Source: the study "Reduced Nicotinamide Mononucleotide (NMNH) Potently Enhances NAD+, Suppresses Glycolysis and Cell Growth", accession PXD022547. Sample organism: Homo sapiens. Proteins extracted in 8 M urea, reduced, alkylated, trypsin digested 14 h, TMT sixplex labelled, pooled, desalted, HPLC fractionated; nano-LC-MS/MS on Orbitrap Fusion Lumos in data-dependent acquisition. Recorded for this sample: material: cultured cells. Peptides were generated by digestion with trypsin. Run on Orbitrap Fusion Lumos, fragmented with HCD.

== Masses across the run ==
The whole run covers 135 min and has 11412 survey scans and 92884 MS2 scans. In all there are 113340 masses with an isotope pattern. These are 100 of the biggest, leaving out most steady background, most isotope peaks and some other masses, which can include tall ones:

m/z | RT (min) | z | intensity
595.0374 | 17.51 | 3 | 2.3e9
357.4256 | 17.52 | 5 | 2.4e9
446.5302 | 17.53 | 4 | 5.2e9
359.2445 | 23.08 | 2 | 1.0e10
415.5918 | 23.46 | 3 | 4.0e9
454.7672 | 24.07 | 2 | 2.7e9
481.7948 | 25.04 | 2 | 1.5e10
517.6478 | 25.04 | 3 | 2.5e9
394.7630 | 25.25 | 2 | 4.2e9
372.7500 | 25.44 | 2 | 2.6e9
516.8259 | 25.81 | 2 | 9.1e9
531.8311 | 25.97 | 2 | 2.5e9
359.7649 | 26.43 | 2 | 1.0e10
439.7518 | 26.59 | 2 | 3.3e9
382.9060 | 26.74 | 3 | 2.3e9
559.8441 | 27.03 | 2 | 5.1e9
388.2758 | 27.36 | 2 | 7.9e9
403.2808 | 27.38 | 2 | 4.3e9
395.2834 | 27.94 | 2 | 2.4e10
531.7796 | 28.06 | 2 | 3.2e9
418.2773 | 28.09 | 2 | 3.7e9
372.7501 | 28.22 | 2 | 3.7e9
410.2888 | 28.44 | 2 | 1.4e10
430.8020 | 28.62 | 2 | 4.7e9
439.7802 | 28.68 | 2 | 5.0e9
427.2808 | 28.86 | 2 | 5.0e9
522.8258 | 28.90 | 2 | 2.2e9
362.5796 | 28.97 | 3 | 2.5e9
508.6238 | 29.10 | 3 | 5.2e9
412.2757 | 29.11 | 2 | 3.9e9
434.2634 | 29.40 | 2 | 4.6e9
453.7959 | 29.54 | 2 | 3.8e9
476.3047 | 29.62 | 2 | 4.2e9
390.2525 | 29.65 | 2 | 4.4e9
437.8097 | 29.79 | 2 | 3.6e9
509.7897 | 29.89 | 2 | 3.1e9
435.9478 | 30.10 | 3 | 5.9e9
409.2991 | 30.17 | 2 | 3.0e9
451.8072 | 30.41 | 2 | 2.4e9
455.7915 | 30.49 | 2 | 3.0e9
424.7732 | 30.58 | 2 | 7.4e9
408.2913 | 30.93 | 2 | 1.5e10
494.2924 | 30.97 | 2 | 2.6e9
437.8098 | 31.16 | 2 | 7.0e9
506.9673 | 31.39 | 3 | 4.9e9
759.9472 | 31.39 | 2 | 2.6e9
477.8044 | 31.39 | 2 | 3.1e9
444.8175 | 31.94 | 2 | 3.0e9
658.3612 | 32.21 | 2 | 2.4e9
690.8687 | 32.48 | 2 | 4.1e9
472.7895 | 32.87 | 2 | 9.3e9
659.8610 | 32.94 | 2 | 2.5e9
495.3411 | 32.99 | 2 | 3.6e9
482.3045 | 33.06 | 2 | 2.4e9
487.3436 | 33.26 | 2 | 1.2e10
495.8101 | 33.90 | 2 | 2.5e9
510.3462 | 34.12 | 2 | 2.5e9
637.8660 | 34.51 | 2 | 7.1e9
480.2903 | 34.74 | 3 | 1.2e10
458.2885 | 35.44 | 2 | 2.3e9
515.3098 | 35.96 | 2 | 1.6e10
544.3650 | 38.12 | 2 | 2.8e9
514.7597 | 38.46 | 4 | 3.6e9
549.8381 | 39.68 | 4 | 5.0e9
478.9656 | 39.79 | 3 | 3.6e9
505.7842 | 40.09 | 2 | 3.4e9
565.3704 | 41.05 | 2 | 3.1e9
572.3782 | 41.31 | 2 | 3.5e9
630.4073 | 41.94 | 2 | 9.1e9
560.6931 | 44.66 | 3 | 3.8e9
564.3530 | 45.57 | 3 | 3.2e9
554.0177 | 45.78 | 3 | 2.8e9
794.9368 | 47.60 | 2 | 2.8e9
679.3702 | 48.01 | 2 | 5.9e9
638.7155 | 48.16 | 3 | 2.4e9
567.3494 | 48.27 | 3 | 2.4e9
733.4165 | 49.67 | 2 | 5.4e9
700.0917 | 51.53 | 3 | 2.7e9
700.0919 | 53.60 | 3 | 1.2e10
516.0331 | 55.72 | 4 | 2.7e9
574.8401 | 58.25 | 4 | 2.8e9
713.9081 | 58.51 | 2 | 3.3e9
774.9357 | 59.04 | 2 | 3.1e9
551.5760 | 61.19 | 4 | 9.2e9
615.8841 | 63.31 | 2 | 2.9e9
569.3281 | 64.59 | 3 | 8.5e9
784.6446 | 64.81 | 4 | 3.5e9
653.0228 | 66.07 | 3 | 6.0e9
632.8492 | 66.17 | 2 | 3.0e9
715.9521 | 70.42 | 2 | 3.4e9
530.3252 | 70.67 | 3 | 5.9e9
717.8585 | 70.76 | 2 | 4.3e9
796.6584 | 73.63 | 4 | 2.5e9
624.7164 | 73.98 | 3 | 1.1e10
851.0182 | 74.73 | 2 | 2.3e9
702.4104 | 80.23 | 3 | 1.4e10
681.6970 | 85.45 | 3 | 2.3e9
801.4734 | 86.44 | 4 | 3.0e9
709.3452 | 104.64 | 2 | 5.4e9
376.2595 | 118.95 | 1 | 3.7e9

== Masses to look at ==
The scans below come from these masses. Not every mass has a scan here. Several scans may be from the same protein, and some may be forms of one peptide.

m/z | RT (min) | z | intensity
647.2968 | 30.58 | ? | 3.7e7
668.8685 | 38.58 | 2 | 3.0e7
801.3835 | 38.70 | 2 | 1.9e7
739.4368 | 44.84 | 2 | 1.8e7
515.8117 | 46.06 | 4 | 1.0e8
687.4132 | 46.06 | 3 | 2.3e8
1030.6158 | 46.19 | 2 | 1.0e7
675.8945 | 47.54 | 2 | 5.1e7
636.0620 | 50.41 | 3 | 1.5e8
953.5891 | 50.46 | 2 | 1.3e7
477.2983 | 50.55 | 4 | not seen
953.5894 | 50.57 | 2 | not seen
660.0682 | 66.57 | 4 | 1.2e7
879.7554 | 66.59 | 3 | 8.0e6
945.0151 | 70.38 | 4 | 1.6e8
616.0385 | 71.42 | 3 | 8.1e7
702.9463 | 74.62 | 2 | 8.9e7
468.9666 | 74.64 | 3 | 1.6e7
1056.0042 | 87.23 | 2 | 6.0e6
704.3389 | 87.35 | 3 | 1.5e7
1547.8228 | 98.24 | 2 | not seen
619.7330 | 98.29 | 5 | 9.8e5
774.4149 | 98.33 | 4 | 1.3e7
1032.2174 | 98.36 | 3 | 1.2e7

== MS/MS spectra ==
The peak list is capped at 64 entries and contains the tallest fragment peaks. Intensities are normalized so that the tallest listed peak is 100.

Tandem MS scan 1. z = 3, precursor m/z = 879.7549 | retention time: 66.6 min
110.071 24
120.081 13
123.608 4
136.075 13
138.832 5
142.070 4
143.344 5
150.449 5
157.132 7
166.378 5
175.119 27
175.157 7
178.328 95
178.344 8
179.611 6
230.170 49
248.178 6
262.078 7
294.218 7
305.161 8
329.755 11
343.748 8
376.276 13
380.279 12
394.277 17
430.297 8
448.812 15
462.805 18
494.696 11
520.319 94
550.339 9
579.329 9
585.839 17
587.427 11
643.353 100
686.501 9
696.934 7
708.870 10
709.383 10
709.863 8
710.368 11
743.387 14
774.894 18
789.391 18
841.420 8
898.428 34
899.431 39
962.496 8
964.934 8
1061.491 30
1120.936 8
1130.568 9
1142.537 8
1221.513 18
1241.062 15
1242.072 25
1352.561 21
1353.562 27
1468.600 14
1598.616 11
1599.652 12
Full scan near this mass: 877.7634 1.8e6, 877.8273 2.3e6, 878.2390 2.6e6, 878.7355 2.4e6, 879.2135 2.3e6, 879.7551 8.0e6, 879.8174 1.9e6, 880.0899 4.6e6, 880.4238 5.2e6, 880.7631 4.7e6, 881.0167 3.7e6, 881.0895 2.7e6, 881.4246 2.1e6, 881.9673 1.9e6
Proposed sequence: (+229.16)-K(+229.16)VTHDMDMC(+57.02)YGMMGSLFR [99%]
From: Cytosolic purine 5'-nucleotidase (NT5C2, P49902)
Fragment assignments:
b7²⁺	643.35
b5²⁺	520.32
intact tag	230.17
y8+i	899.43
y8	898.43
y9	1061.49
y1	175.12
y11+i	1353.56
H immonium	110.07
y11	1352.56
y10	1221.51
b4²⁺	462.81
b3²⁺	394.28
b6²⁺	585.84
F immonium	120.08
Y immonium	136.08
b1	587.43
y6	710.37
y13	1598.62
b8²⁺	708.87
b2	686.50
y5	579.33
y7	841.42
b2²⁺	343.75
y2-NH3	305.16
b1²⁺	294.22

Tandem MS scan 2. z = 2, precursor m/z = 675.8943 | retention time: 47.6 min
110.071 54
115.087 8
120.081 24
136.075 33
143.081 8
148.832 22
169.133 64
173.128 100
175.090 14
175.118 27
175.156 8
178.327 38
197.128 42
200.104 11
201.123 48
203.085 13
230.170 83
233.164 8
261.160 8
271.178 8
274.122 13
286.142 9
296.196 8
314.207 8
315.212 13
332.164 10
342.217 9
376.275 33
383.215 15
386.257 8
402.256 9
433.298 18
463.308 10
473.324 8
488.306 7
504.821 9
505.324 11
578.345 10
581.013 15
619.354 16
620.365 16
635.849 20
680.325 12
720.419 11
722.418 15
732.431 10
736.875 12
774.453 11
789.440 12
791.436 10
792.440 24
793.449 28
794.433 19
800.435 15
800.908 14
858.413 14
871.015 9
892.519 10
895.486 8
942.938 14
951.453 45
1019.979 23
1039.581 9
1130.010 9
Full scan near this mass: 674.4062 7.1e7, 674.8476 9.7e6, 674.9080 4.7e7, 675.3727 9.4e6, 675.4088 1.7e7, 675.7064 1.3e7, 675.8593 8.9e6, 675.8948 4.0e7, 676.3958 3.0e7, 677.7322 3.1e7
Proposed sequence: TVIFVATGEGK(+229.16) [99%]
From: 6-phosphogluconolactonase (PGLS, O95336)
Fragment assignments:
a2	173.13
intact tag	230.17
b2	201.12
y1	376.28
F immonium	120.08
y2	433.30
y4	619.35
b8	789.44
y5	720.42
b7	732.43
y6	791.44
b3	314.21
b3-H2O	296.20

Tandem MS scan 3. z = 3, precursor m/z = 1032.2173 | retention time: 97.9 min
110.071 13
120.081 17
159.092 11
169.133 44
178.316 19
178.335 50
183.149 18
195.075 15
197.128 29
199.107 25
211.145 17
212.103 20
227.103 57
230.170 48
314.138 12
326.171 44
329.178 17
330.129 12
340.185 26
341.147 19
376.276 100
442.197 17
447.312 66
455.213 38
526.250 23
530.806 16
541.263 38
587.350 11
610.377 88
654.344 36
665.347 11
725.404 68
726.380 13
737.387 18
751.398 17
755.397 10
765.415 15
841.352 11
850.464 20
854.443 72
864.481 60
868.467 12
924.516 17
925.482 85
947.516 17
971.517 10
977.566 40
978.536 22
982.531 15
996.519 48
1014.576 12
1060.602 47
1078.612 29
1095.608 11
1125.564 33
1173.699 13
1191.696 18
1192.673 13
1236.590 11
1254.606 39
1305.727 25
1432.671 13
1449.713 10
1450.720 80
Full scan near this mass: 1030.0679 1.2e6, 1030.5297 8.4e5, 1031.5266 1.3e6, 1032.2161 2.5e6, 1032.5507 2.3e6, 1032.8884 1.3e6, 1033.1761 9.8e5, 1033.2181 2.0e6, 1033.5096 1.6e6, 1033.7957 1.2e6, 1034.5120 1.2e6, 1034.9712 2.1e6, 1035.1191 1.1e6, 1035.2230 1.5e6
Proposed sequence: LPIPESQVITINPELPVEEAAEDYAK(+229.16) [99%]
From: 6-phosphogluconolactonase (PGLS, O95336)
Fragment assignments:
y1	376.28
y3	610.38
y6	925.48
y11	1450.72
y5	854.44
y4	725.40
y2	447.31
b8	864.48
int(PE)	227.10
y7	996.52
intact tag	230.17
b10-H2O	1060.60
int(PVE)	326.17
int(PV-CO)	169.13
b9	977.57
y9	1254.61
int(PVEE)	455.21
int(PESQV)	541.26
int(PESQVI)	654.34
y8	1125.56
b10	1078.61
int(PV)	197.13
int(IPE)	340.19
int(PE-CO)	199.11
int(PVEEA)	526.25
int(NP)	212.10
int(NPE)	341.15
a2	183.15
b11	1191.70
b2	211.15
b7	765.42
int(EEA)	330.13
y9-H2O	1236.59
int(PELPVE)	665.35

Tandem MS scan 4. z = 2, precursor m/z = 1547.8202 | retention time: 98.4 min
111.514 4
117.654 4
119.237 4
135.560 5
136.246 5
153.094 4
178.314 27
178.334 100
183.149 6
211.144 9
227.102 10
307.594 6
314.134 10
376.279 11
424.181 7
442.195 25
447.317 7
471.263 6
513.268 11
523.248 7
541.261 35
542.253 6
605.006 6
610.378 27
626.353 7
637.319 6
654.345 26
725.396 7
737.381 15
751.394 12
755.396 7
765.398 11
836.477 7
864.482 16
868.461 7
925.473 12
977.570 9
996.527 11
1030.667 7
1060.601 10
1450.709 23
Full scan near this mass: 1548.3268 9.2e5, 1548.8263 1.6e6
The same neutral mass as scan 3, in a different charge state and at about the same time. Recurring here: scan 3's b9, y1, y2, y3, y4, y6, y7 and y11.
Proposed sequence: LPIPESQVITINPELPVEEAAEDYAK(+229.16) [90%]
From: 6-phosphogluconolactonase (PGLS, O95336)
Fragment assignments:
int(PESQV)	541.26
y3	610.38
int(PESQVI)	654.35
int(PESQ)	442.20
y11	1450.71
b8	864.48
y6	925.47
y1	376.28
y7	996.53
int(PES)	314.13
b10-H2O	1060.60
b9	977.57
b2	211.14
y4	725.40
y2	447.32
a2	183.15

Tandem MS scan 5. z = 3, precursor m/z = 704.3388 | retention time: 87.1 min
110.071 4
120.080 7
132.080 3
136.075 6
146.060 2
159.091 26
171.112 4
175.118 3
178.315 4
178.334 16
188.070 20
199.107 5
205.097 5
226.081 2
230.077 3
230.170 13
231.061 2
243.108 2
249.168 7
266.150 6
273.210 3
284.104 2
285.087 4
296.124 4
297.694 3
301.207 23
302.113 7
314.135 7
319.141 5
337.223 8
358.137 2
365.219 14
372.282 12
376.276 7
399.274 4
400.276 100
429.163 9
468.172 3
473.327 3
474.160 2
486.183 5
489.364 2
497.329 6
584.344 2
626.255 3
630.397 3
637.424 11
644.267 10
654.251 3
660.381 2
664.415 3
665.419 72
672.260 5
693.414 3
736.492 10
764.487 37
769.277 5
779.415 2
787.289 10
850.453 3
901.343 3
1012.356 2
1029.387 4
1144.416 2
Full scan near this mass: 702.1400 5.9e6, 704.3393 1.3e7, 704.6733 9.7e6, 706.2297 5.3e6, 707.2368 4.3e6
Proposed sequence: (+229.16)-AVPPAVPTDDGWDNQNW [90%]
From: ADP-ribosylation factor GTPase-activating protein 1 (ARFGAP1, Q8N6T3)
Fragment assignments:
b2	400.28
b5	665.42
b6	764.49
W immonium	159.09
b1	301.21
int(VPPA)	365.22
intact tag	230.17
a2	372.28
a5	637.42
a6	736.49
int(PTDD)	429.16
int(PTD)	314.14
y2-NH3	302.11
b3	497.33
int(PPA)	266.15
int(PTDDGW)	672.26
y2	319.14
y1	205.10
int(PTDDG)	486.18
int(PT)	199.11
int(PTD-H2O)	296.12
int(AV)	171.11
a1	273.21
int(DN)	230.08
int(NQ)	243.11
int(DNQ)	358.14
int(DDGW)	474.16
int(DD)	231.06

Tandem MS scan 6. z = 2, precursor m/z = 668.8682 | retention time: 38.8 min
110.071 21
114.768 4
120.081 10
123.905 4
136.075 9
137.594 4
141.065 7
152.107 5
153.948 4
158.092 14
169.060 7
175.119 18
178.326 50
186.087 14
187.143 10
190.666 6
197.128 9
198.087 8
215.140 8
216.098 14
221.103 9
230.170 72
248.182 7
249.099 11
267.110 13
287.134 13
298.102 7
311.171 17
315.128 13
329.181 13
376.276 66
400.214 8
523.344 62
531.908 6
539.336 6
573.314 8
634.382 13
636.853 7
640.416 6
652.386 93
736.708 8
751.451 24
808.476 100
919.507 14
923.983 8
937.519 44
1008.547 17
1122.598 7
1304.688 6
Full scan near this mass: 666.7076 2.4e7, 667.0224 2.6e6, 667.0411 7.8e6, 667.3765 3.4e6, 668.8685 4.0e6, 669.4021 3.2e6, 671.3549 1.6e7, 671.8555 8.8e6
Proposed sequence: LTNAEGVEFK(+229.16) [99%]
From: Signal recognition particle subunit SRP72 (SRP72, O76094)
Fragment assignments:
y5	808.48
y3	652.39
intact tag	230.17
y1	376.28
y2	523.34
y6	937.52
y4	751.45
y7	1008.55
b3-H2O	311.17
y6-H2O	919.51
int(NA-CO)	158.09
int(NA)	186.09
int(TN)	216.10
int(TNA)	287.13
int(NAE)	315.13
b3	329.18
y3-H2O	634.38
a2	187.14
F immonium	120.08
b2-H2O	197.13
int(TN-H2O)	198.09
b2	215.14
y8	1122.60

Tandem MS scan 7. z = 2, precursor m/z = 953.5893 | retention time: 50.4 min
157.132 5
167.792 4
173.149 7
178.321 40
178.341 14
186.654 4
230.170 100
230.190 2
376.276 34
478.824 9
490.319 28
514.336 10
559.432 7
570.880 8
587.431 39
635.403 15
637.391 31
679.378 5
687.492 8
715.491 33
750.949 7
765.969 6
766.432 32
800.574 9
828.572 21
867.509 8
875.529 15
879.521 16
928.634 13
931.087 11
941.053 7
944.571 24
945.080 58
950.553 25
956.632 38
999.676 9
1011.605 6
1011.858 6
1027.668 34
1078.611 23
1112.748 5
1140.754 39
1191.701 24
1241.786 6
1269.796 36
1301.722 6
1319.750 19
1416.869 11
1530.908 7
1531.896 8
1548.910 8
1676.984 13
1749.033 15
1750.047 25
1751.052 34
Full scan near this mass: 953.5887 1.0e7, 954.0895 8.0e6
Proposed sequence: (+229.16)-K(+229.16)QLQAIEFNK(+229.16) [99%]
From: Signal recognition particle subunit SRP72 (SRP72, O76094)
Fragment assignments:
intact tag	230.17
precursor-NH3²⁺	945.08
b1	587.43
b6	1140.75
b4	956.63
b7	1269.80
y1	376.28
b5	1027.67
b2	715.49
y4	766.43
y3	637.39
y2	490.32
y6	950.55
y8	1191.70
y7	1078.61
b3	828.57
y9	1319.75
y5	879.52
b7²⁺	635.40
a4	928.63
b8	1416.87
b5²⁺	514.34
a5	999.68
a3	800.57
b6²⁺	570.88
a2	687.49
a1	559.43
b9	1530.91

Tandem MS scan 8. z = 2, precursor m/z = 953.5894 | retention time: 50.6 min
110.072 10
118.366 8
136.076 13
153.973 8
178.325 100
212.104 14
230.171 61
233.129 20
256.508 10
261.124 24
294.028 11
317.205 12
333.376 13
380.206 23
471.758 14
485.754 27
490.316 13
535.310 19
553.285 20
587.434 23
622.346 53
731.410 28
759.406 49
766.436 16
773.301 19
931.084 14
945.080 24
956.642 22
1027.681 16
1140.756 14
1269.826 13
Same precursor as scan 7 and at about the same time. Recurring here: that scan's b1, b4, b5, b6, y2 and y4.
Proposed sequence: (+229.16)-K(+229.16)QLQAIEFNK(+229.16) [99%]
From: Signal recognition particle subunit SRP72 (SRP72, O76094)
Fragment assignments:
intact tag	230.17
precursor-NH3²⁺	945.08
b1	587.43
b4	956.64
y4	766.44
b5	1027.68
b6	1140.76
b7	1269.83
y2	490.32

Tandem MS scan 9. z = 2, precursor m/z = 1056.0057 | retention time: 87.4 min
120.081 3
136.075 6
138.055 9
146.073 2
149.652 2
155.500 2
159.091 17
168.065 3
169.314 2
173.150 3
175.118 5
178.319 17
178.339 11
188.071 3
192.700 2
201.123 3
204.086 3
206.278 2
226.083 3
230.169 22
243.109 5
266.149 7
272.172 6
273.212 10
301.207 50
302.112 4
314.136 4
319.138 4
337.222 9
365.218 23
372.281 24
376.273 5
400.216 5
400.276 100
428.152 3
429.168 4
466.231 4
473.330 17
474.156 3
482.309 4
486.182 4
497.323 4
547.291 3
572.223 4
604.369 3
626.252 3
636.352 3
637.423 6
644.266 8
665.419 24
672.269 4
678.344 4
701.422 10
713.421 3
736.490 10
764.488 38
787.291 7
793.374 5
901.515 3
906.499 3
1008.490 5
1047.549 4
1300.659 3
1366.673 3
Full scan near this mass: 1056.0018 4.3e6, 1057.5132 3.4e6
The same neutral mass as scan 5, in a different charge state and at about the same time. Recurring here: scan 5's b1, b2, b3, b5, b6 and y2.
Proposed sequence: (+229.16)-AVPPAVPTDDGWDNQNW [90%]
From: ADP-ribosylation factor GTPase-activating protein 1 (ARFGAP1, Q8N6T3)
Fragment assignments:
b2	400.28
b1	301.21
b6	764.49
a2	372.28
b5	665.42
int(VPPA)	365.22
intact tag	230.17
W immonium	159.09
a1	273.21
a6	736.49
int(PPA)	266.15
a5	637.42
int(NQ)	243.11
int(PTDDG)	486.18
b3	497.32
int(PTD)	314.14
y2-NH3	302.11
y2	319.14

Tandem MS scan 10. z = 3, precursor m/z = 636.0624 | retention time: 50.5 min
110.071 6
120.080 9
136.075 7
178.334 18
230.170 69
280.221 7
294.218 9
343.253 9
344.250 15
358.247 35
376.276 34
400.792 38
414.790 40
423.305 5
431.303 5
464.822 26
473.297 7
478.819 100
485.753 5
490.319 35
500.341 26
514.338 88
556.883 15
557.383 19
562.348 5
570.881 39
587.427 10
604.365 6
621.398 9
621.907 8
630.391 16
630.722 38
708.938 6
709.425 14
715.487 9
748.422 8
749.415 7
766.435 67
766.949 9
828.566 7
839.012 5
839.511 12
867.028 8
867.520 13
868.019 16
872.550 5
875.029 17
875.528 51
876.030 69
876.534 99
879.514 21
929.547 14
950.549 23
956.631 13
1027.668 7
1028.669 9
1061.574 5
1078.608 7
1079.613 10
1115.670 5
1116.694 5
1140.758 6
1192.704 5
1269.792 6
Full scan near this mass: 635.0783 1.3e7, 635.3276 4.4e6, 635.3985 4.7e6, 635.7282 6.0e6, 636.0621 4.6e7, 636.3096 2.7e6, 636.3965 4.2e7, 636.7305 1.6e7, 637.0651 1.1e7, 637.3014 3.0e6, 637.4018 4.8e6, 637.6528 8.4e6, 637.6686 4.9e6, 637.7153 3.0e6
The same neutral mass as scan 8, at another charge and at about the same time. Recurring here: scan 8's b1, b4, b5, b6, y2 and y4.
Proposed sequence: (+229.16)-K(+229.16)QLQAIEFNK(+229.16) [99%]
From: Signal recognition particle subunit SRP72 (SRP72, O76094)
Fragment assignments:
b4²⁺	478.82
b5²⁺	514.34
intact tag	230.17
y4	766.44
b3²⁺	414.79
b6²⁺	570.88
b2²⁺	358.25
y2	490.32
y1	376.28
y6	950.55
y5	879.51
precursor-NH3³⁺	630.39
b4	956.63
b1	587.43
b1²⁺	294.22
F immonium	120.08
b2	715.49
b5+i	1028.67
y4-H2O	748.42
b5	1027.67
y2-NH3	473.30
y7	1078.61
b3	828.57
b6	1140.76
b7	1269.79
b8²⁺	708.94
y7-NH3	1061.57

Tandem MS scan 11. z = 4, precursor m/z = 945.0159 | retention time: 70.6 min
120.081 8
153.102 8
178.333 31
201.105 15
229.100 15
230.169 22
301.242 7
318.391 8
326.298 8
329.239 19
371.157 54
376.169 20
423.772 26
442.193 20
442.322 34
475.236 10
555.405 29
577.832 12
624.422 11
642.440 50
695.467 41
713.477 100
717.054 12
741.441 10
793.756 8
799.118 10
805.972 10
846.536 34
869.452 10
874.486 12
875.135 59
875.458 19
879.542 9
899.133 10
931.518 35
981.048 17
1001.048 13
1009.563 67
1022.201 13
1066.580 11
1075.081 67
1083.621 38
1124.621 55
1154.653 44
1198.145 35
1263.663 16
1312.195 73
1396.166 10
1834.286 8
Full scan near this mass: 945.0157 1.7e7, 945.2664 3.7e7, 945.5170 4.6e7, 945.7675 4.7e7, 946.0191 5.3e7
Proposed sequence: no reliable match

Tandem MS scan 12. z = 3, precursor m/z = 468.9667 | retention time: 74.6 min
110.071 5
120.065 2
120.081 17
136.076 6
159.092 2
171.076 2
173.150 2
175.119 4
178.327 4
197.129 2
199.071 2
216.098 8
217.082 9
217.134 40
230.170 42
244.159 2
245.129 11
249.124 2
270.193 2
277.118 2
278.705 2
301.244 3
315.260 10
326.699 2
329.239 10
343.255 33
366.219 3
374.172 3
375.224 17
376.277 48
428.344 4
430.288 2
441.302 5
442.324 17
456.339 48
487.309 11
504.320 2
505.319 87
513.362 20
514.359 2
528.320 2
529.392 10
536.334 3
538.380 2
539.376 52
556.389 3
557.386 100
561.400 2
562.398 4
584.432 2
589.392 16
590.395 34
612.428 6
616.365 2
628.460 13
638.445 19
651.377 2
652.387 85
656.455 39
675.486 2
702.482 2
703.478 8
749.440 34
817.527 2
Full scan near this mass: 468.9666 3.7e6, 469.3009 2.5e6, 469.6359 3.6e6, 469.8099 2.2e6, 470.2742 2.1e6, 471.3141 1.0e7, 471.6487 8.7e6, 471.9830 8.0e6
Proposed sequence: (+229.16)-LLTVPFEK(+229.16) [99%]
From: 6-phosphogluconolactonase (PGLS, O95336)
Fragment assignments:
b3	557.39
y2	505.32
y3	652.39
b3-H2O	539.38
y1	376.28
b2	456.34
intact tag	230.17
int(PF-CO)	217.13
b4	656.46
y4	749.44
b1	343.26
b4-H2O	638.45
F immonium	120.08
y4²⁺	375.22
a4	628.46
y2-H2O	487.31
int(PF)	245.13
a1	315.26
a3	529.39
a2	428.34
int(PFE)	374.17
y4-H2O²⁺	366.22
int(FE-CO)	249.12
y2-H2O²⁺	244.16
y3²⁺	326.70
int(FE)	277.12
int(VP)	197.13

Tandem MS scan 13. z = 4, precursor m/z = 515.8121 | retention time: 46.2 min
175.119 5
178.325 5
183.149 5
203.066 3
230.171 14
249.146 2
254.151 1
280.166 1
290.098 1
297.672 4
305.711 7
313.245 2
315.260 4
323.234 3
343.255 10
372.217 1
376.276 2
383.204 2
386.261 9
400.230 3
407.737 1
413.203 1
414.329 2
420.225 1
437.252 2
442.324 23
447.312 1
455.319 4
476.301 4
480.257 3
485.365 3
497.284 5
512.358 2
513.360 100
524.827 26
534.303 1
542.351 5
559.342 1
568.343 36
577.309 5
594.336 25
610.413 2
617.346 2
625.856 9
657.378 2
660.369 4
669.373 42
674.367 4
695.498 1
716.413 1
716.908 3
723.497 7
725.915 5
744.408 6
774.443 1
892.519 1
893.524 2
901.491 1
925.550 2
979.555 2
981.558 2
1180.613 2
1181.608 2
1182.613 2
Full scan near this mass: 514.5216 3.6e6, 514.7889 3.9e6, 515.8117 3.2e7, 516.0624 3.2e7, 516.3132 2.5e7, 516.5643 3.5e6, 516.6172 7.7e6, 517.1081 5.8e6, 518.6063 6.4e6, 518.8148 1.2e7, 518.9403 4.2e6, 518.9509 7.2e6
Proposed sequence: (+229.16)-IVAPISDSPK(+229.16)PPPQR [99%]
From: 6-phosphogluconolactonase (PGLS, O95336)
Fragment assignments:
b3	513.36
y10²⁺	669.37
y8²⁺	568.34
y7²⁺	524.83
y5	594.34
b2	442.32
intact tag	230.17
b1	343.26
y9²⁺	625.86
b5	723.50
y11²⁺	725.92
y5-NH3	577.31
y4	497.28
y1	175.12
int(SPK(+229.16))	542.35
int(PK(+229.16))	455.32
y6²⁺	476.30
a1	315.26
y10-H2O²⁺	660.37
y5²⁺	297.67
a3	485.37
y3	400.23
int(SD)	203.07
y4-NH3	480.26
y11-H2O²⁺	716.91
b7	925.55
y9-NH3²⁺	617.35
y4²⁺	249.15
b4	610.41
a2	414.33
int(DSPK(+229.16))	657.38
y3-NH3	383.20
y12²⁺	774.44
a5	695.50
y8-H2O²⁺	559.34
int(PISD)	413.20
int(SDS)	290.10
int(PPPQ)	420.23

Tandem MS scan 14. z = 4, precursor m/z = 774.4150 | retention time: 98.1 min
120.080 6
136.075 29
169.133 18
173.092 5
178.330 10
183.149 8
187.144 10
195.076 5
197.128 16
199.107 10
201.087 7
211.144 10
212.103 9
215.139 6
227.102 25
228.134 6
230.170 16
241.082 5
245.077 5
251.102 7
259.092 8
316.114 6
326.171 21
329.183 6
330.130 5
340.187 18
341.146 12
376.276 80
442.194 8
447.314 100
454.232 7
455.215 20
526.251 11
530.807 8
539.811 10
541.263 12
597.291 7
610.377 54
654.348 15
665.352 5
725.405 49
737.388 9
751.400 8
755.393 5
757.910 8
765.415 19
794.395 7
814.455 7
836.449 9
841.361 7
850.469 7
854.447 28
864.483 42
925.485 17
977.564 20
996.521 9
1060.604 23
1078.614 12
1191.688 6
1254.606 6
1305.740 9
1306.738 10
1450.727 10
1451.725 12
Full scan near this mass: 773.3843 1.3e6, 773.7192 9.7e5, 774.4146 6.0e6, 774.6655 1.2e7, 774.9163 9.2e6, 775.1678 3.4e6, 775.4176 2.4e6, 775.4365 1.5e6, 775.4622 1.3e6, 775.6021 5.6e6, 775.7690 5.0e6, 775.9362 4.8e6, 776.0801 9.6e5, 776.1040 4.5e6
Same neutral mass as scan 3, in a different charge state and at about the same time. The peaks in common include scan 3's y2, y3, y4, y5, y6, y7, y9 and y11.
Proposed sequence: LPIPESQVITINPELPVEEAAEDYAK(+229.16) [99%]
From: 6-phosphogluconolactonase (PGLS, O95336)
Fragment assignments:
y2	447.31
y1	376.28
y3	610.38
y4	725.41
b8	864.48
Y immonium	136.08
y5	854.45
int(PE)	227.10
b10-H2O	1060.60
int(PVE)	326.17
b9	977.56
int(PVEE)	455.22
b7	765.42
int(PV-CO)	169.13
int(IPE)	340.19
y6	925.49
intact tag	230.17
int(PV)	197.13
int(PESQVI)	654.35
int(NPE)	341.15
int(PESQV)	541.26
b10	1078.61
y11+i	1451.73
int(PVEEA)	526.25
y11	1450.73
int(PE-CO)	199.11
int(IT-CO)	187.14
b2	211.14
b12+i	1306.74
y7	996.52
int(NP)	212.10
b12	1305.74
int(EE)	259.09
int(PESQ)	442.19
a2	183.15
int(EA)	201.09
int(PVEEAA)	597.29
int(INPE)	454.23
int(IT)	215.14
int(AED)	316.11
int(TIN)	329.18
int(QV)	228.13
y9	1254.61
int(ED)	245.08
int(PELPVE)	665.35
int(EEA)	330.13
int(EE-H2O)	241.08
int(EA-CO)	173.09

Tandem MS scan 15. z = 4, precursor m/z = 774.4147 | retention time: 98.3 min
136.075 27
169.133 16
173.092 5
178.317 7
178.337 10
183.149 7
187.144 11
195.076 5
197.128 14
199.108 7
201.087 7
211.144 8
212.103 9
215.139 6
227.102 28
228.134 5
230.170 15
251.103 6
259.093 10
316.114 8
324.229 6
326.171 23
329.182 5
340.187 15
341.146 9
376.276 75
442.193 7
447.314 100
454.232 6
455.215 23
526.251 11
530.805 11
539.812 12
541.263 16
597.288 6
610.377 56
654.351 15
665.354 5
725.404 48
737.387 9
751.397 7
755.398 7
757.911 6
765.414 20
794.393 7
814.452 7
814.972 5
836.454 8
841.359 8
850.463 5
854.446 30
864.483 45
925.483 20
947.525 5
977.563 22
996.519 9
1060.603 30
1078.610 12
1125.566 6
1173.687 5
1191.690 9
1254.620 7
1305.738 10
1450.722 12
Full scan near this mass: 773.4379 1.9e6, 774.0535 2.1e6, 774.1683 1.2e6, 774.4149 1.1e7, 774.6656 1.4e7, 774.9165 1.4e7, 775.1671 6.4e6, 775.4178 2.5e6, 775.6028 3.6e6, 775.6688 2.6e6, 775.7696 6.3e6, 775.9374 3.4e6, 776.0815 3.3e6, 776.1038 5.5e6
Same neutral mass as scan 3, in a different charge state and at about the same time. Recurring here: that scan's y2, y3, y4, y5, y6, y7, y8 and y11.
Proposed sequence: LPIPESQVITINPELPVEEAAEDYAK(+229.16) [99%]
From: 6-phosphogluconolactonase (PGLS, O95336)
Fragment assignments:
y2	447.31
y1	376.28
y3	610.38
y4	725.40
b8	864.48
y5	854.45
b10-H2O	1060.60
int(PE)	227.10
Y immonium	136.08
int(PVE)	326.17
int(PVEE)	455.22
b9	977.56
y6	925.48
b7	765.41
int(PV-CO)	169.13
int(PESQV)	541.26
int(IPE)	340.19
intact tag	230.17
int(PESQVI)	654.35
int(PV)	197.13
y11	1450.72
b10	1078.61
int(PVEEA)	526.25
int(IT-CO)	187.14
int(EE)	259.09
b12	1305.74
b11	1191.69
int(NP)	212.10
int(NPE)	341.15
y7	996.52
int(AED)	316.11
b2	211.14
int(PESQ)	442.19
a2	183.15
int(EA)	201.09
int(PE-CO)	199.11
int(IT)	215.14
int(PVEEAA)	597.29
b3	324.23
y8	1125.57
int(INPE)	454.23
int(EA-CO)	173.09
b11-H2O	1173.69
int(TIN)	329.18
int(PELPVE)	665.35
int(QV)	228.13

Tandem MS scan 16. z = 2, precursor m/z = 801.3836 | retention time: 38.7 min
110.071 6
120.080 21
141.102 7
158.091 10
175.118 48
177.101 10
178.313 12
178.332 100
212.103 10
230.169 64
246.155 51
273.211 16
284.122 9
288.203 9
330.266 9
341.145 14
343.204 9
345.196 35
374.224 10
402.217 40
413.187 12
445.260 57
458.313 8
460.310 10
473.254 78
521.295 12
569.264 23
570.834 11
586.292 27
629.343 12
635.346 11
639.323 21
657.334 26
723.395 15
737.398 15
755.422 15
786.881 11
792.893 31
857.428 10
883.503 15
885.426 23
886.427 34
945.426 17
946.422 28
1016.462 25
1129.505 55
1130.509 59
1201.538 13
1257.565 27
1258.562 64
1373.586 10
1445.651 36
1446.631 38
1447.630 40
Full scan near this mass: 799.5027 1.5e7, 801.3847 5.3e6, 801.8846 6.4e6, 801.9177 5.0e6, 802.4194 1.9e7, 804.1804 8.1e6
Proposed sequence: (+229.16)-DGAPSPMMPNEAR [99%]
From: DNA-directed RNA polymerase II subunit RPB2 (POLR2B, P30876)
Fragment assignments:
b3	473.25
intact tag	230.17
y10+i	1130.51
a3	445.26
y10	1129.51
y2	246.16
y1	175.12
b2	402.22
b1	345.20
y5	586.29
y12	1257.57
b5	657.33
b8	1016.46
b7	885.43
y5-NH3	569.26
b5-H2O	639.32
y8	945.43
int(PNE)	341.15
int(PSPM)	413.19
a5	629.34
a2	374.22
y1-NH3	158.09
int(PN)	212.10

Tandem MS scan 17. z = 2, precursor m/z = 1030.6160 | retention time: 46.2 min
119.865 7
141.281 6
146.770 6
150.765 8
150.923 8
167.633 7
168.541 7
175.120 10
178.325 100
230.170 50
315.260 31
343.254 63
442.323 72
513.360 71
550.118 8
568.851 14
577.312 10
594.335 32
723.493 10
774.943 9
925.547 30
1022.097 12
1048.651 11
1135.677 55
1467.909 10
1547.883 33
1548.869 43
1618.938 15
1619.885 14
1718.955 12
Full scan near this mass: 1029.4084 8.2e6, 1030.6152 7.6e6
Same neutral mass as scan 13, at another charge and at about the same time. Shared peaks include scan 13's b1, b2, b3, b5, b7, y1 and y5.
Proposed sequence: (+229.16)-IVAPISDSPK(+229.16)PPPQR [99%]
From: 6-phosphogluconolactonase (PGLS, O95336)
Fragment assignments:
b2	442.32
b3	513.36
b1	343.25
y8	1135.68
intact tag	230.17
y12	1547.88
y5	594.34
a1	315.26
b7	925.55
y13	1618.94
precursor-NH3²⁺	1022.10
y7	1048.65
y5-NH3	577.31
y1	175.12
b5	723.49

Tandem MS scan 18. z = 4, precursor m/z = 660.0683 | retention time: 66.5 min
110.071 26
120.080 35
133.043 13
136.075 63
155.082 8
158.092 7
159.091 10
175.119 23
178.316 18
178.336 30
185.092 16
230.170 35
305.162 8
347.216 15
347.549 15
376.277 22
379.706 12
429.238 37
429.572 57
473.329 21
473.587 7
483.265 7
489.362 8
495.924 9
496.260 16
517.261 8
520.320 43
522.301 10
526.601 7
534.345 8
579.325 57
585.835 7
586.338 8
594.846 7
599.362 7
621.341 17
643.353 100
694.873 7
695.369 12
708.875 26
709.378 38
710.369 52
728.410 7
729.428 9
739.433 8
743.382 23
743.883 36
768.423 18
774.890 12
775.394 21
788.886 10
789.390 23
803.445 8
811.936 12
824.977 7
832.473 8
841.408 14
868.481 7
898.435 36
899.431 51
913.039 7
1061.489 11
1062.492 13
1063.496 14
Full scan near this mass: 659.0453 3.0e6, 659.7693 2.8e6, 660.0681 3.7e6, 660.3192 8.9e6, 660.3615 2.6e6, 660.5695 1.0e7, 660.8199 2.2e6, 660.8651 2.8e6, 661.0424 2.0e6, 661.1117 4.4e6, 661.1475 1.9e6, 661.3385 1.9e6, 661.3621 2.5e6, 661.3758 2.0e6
Same neutral mass as scan 1, at another charge and at about the same time. Recurring here: scan 1's b7²⁺, b8²⁺, y1, y5, y6, y7, y8 and y9.
Proposed sequence: (+229.16)-K(+229.16)VTHDMDMC(+57.02)YGMMGSLFR [99%]
From: Cytosolic purine 5'-nucleotidase (NT5C2, P49902)
Fragment assignments:
b7²⁺	643.35
Y immonium	136.08
y5	579.33
b7³⁺+i	429.57
y6	710.37
b5²⁺	520.32
b8²⁺+i	709.38
b7³⁺	429.24
y8	898.44
intact tag	230.17
F immonium	120.08
H immonium	110.07
b8²⁺	708.88
y1	175.12
b5³⁺+i	347.55
b5³⁺	347.22
y9+2i	1063.50
y7	841.41
C(cam) immonium	133.04
y9+i	1062.49
y9	1061.49
b9²⁺	788.89
y4	522.30
b6²⁺+i	586.34
y2-NH3	305.16
b6²⁺	585.84
y1-NH3	158.09

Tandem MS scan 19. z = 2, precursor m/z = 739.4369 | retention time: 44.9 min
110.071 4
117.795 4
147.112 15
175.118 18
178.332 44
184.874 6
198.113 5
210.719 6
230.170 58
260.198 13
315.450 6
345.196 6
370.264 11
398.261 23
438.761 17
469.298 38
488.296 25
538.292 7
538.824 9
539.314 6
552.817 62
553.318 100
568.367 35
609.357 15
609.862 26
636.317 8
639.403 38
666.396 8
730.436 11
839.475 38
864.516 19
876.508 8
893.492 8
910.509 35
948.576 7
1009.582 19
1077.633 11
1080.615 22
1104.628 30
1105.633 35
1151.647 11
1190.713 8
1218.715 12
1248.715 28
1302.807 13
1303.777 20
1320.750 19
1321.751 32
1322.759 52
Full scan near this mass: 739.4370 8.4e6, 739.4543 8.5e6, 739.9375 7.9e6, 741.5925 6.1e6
Proposed sequence: (+229.16)-PAAVAPAGPASLAR [99%]
From: 6-phosphogluconolactonase (PGLS, O95336)
Fragment assignments:
intact tag	230.17
y9	839.48
b3	469.30
b5	639.40
b4	568.37
y10	910.51
b2	398.26
y12	1080.62
b8	864.52
y11	1009.58
y1	175.12
a2	370.26
precursor-H2O²⁺	730.44
y13	1151.65
y10-NH3	893.49

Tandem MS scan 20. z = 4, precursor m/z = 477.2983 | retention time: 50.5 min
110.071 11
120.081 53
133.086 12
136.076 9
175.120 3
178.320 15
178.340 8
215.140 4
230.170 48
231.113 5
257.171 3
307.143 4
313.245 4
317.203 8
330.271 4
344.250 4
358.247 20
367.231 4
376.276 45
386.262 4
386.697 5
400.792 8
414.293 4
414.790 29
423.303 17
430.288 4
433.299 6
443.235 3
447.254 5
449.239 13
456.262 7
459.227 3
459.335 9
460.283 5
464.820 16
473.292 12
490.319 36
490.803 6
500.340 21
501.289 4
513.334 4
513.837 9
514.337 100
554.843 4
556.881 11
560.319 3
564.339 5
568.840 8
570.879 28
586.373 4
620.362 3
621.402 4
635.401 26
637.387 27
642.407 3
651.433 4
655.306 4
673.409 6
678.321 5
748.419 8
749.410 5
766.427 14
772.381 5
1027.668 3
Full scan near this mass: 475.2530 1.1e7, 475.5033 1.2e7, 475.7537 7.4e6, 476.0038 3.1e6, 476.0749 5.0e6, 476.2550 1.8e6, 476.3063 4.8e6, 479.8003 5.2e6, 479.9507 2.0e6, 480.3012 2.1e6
Same neutral mass as scan 7, at another charge and at about the same time. Shared peaks include that scan's b5, b5²⁺, b6²⁺, b7²⁺, y1, y2, y3 and y4.
Proposed sequence: (+229.16)-K(+229.16)QLQAIEFNK(+229.16) [99%]
From: Signal recognition particle subunit SRP72 (SRP72, O76094)
Fragment assignments:
b5²⁺	514.34
F immonium	120.08
intact tag	230.17
y1	376.28
y2	490.32
b3²⁺	414.79
b6²⁺	570.88
y3	637.39
b7²⁺	635.40
b2²⁺	358.25
y4	766.43
y2-NH3	473.29
y4-H2O	748.42
y4-NH3	749.41
b5	1027.67
y3-NH3	620.36

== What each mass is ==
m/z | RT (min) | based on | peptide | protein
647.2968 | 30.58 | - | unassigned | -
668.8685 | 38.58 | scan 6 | LTNAEGVEFK(+229.16) | SRP72
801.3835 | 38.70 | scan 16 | (+229.16)-DGAPSPMMPNEAR | POLR2B
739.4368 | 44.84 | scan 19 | (+229.16)-PAAVAPAGPASLAR | PGLS
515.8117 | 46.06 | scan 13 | (+229.16)-IVAPISDSPK(+229.16)PPPQR | PGLS
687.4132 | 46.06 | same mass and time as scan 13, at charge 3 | (+229.16)-IVAPISDSPK(+229.16)PPPQR | PGLS
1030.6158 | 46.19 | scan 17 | (+229.16)-IVAPISDSPK(+229.16)PPPQR | PGLS
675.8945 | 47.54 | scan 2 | TVIFVATGEGK(+229.16) | PGLS
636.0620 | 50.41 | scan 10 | (+229.16)-K(+229.16)QLQAIEFNK(+229.16) | SRP72
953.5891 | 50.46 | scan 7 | (+229.16)-K(+229.16)QLQAIEFNK(+229.16) | SRP72
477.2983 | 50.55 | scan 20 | (+229.16)-K(+229.16)QLQAIEFNK(+229.16) | SRP72
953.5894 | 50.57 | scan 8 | (+229.16)-K(+229.16)QLQAIEFNK(+229.16) | SRP72
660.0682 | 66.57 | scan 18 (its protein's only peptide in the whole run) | (+229.16)-K(+229.16)VTHDMDMC(+57.02)YGMMGSLFR | NT5C2 (rests on one peptide)
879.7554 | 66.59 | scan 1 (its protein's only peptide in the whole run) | (+229.16)-K(+229.16)VTHDMDMC(+57.02)YGMMGSLFR | NT5C2 (rests on one peptide)
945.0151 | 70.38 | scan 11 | unassigned | -
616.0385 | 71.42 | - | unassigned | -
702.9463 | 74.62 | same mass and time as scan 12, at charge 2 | (+229.16)-LLTVPFEK(+229.16) | PGLS
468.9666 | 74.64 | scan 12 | (+229.16)-LLTVPFEK(+229.16) | PGLS
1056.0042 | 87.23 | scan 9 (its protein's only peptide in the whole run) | (+229.16)-AVPPAVPTDDGWDNQNW | ARFGAP1 (rests on one peptide)
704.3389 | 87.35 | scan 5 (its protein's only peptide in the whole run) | (+229.16)-AVPPAVPTDDGWDNQNW | ARFGAP1 (rests on one peptide)
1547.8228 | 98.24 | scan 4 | LPIPESQVITINPELPVEEAAEDYAK(+229.16) | PGLS
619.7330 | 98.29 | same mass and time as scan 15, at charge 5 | LPIPESQVITINPELPVEEAAEDYAK(+229.16) | PGLS
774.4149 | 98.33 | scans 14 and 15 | LPIPESQVITINPELPVEEAAEDYAK(+229.16) | PGLS
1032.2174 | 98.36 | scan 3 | LPIPESQVITINPELPVEEAAEDYAK(+229.16) | PGLS

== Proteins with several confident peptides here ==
- Scans 2, 3, 4, 12, 13, 14, 15, 17 and 19: 5 peptides of 6-phosphogluconolactonase (PGLS, O95336). These scans cover residues 59-72, 103-128, 171-185, 198-208 and 247-254 of its 258 residues.
- Scans 6, 7, 8, 10 and 20: 2 peptides of Signal recognition particle subunit SRP72 (SRP72, O76094). These scans cover residues 288-297 and 301-310 of its 671 residues.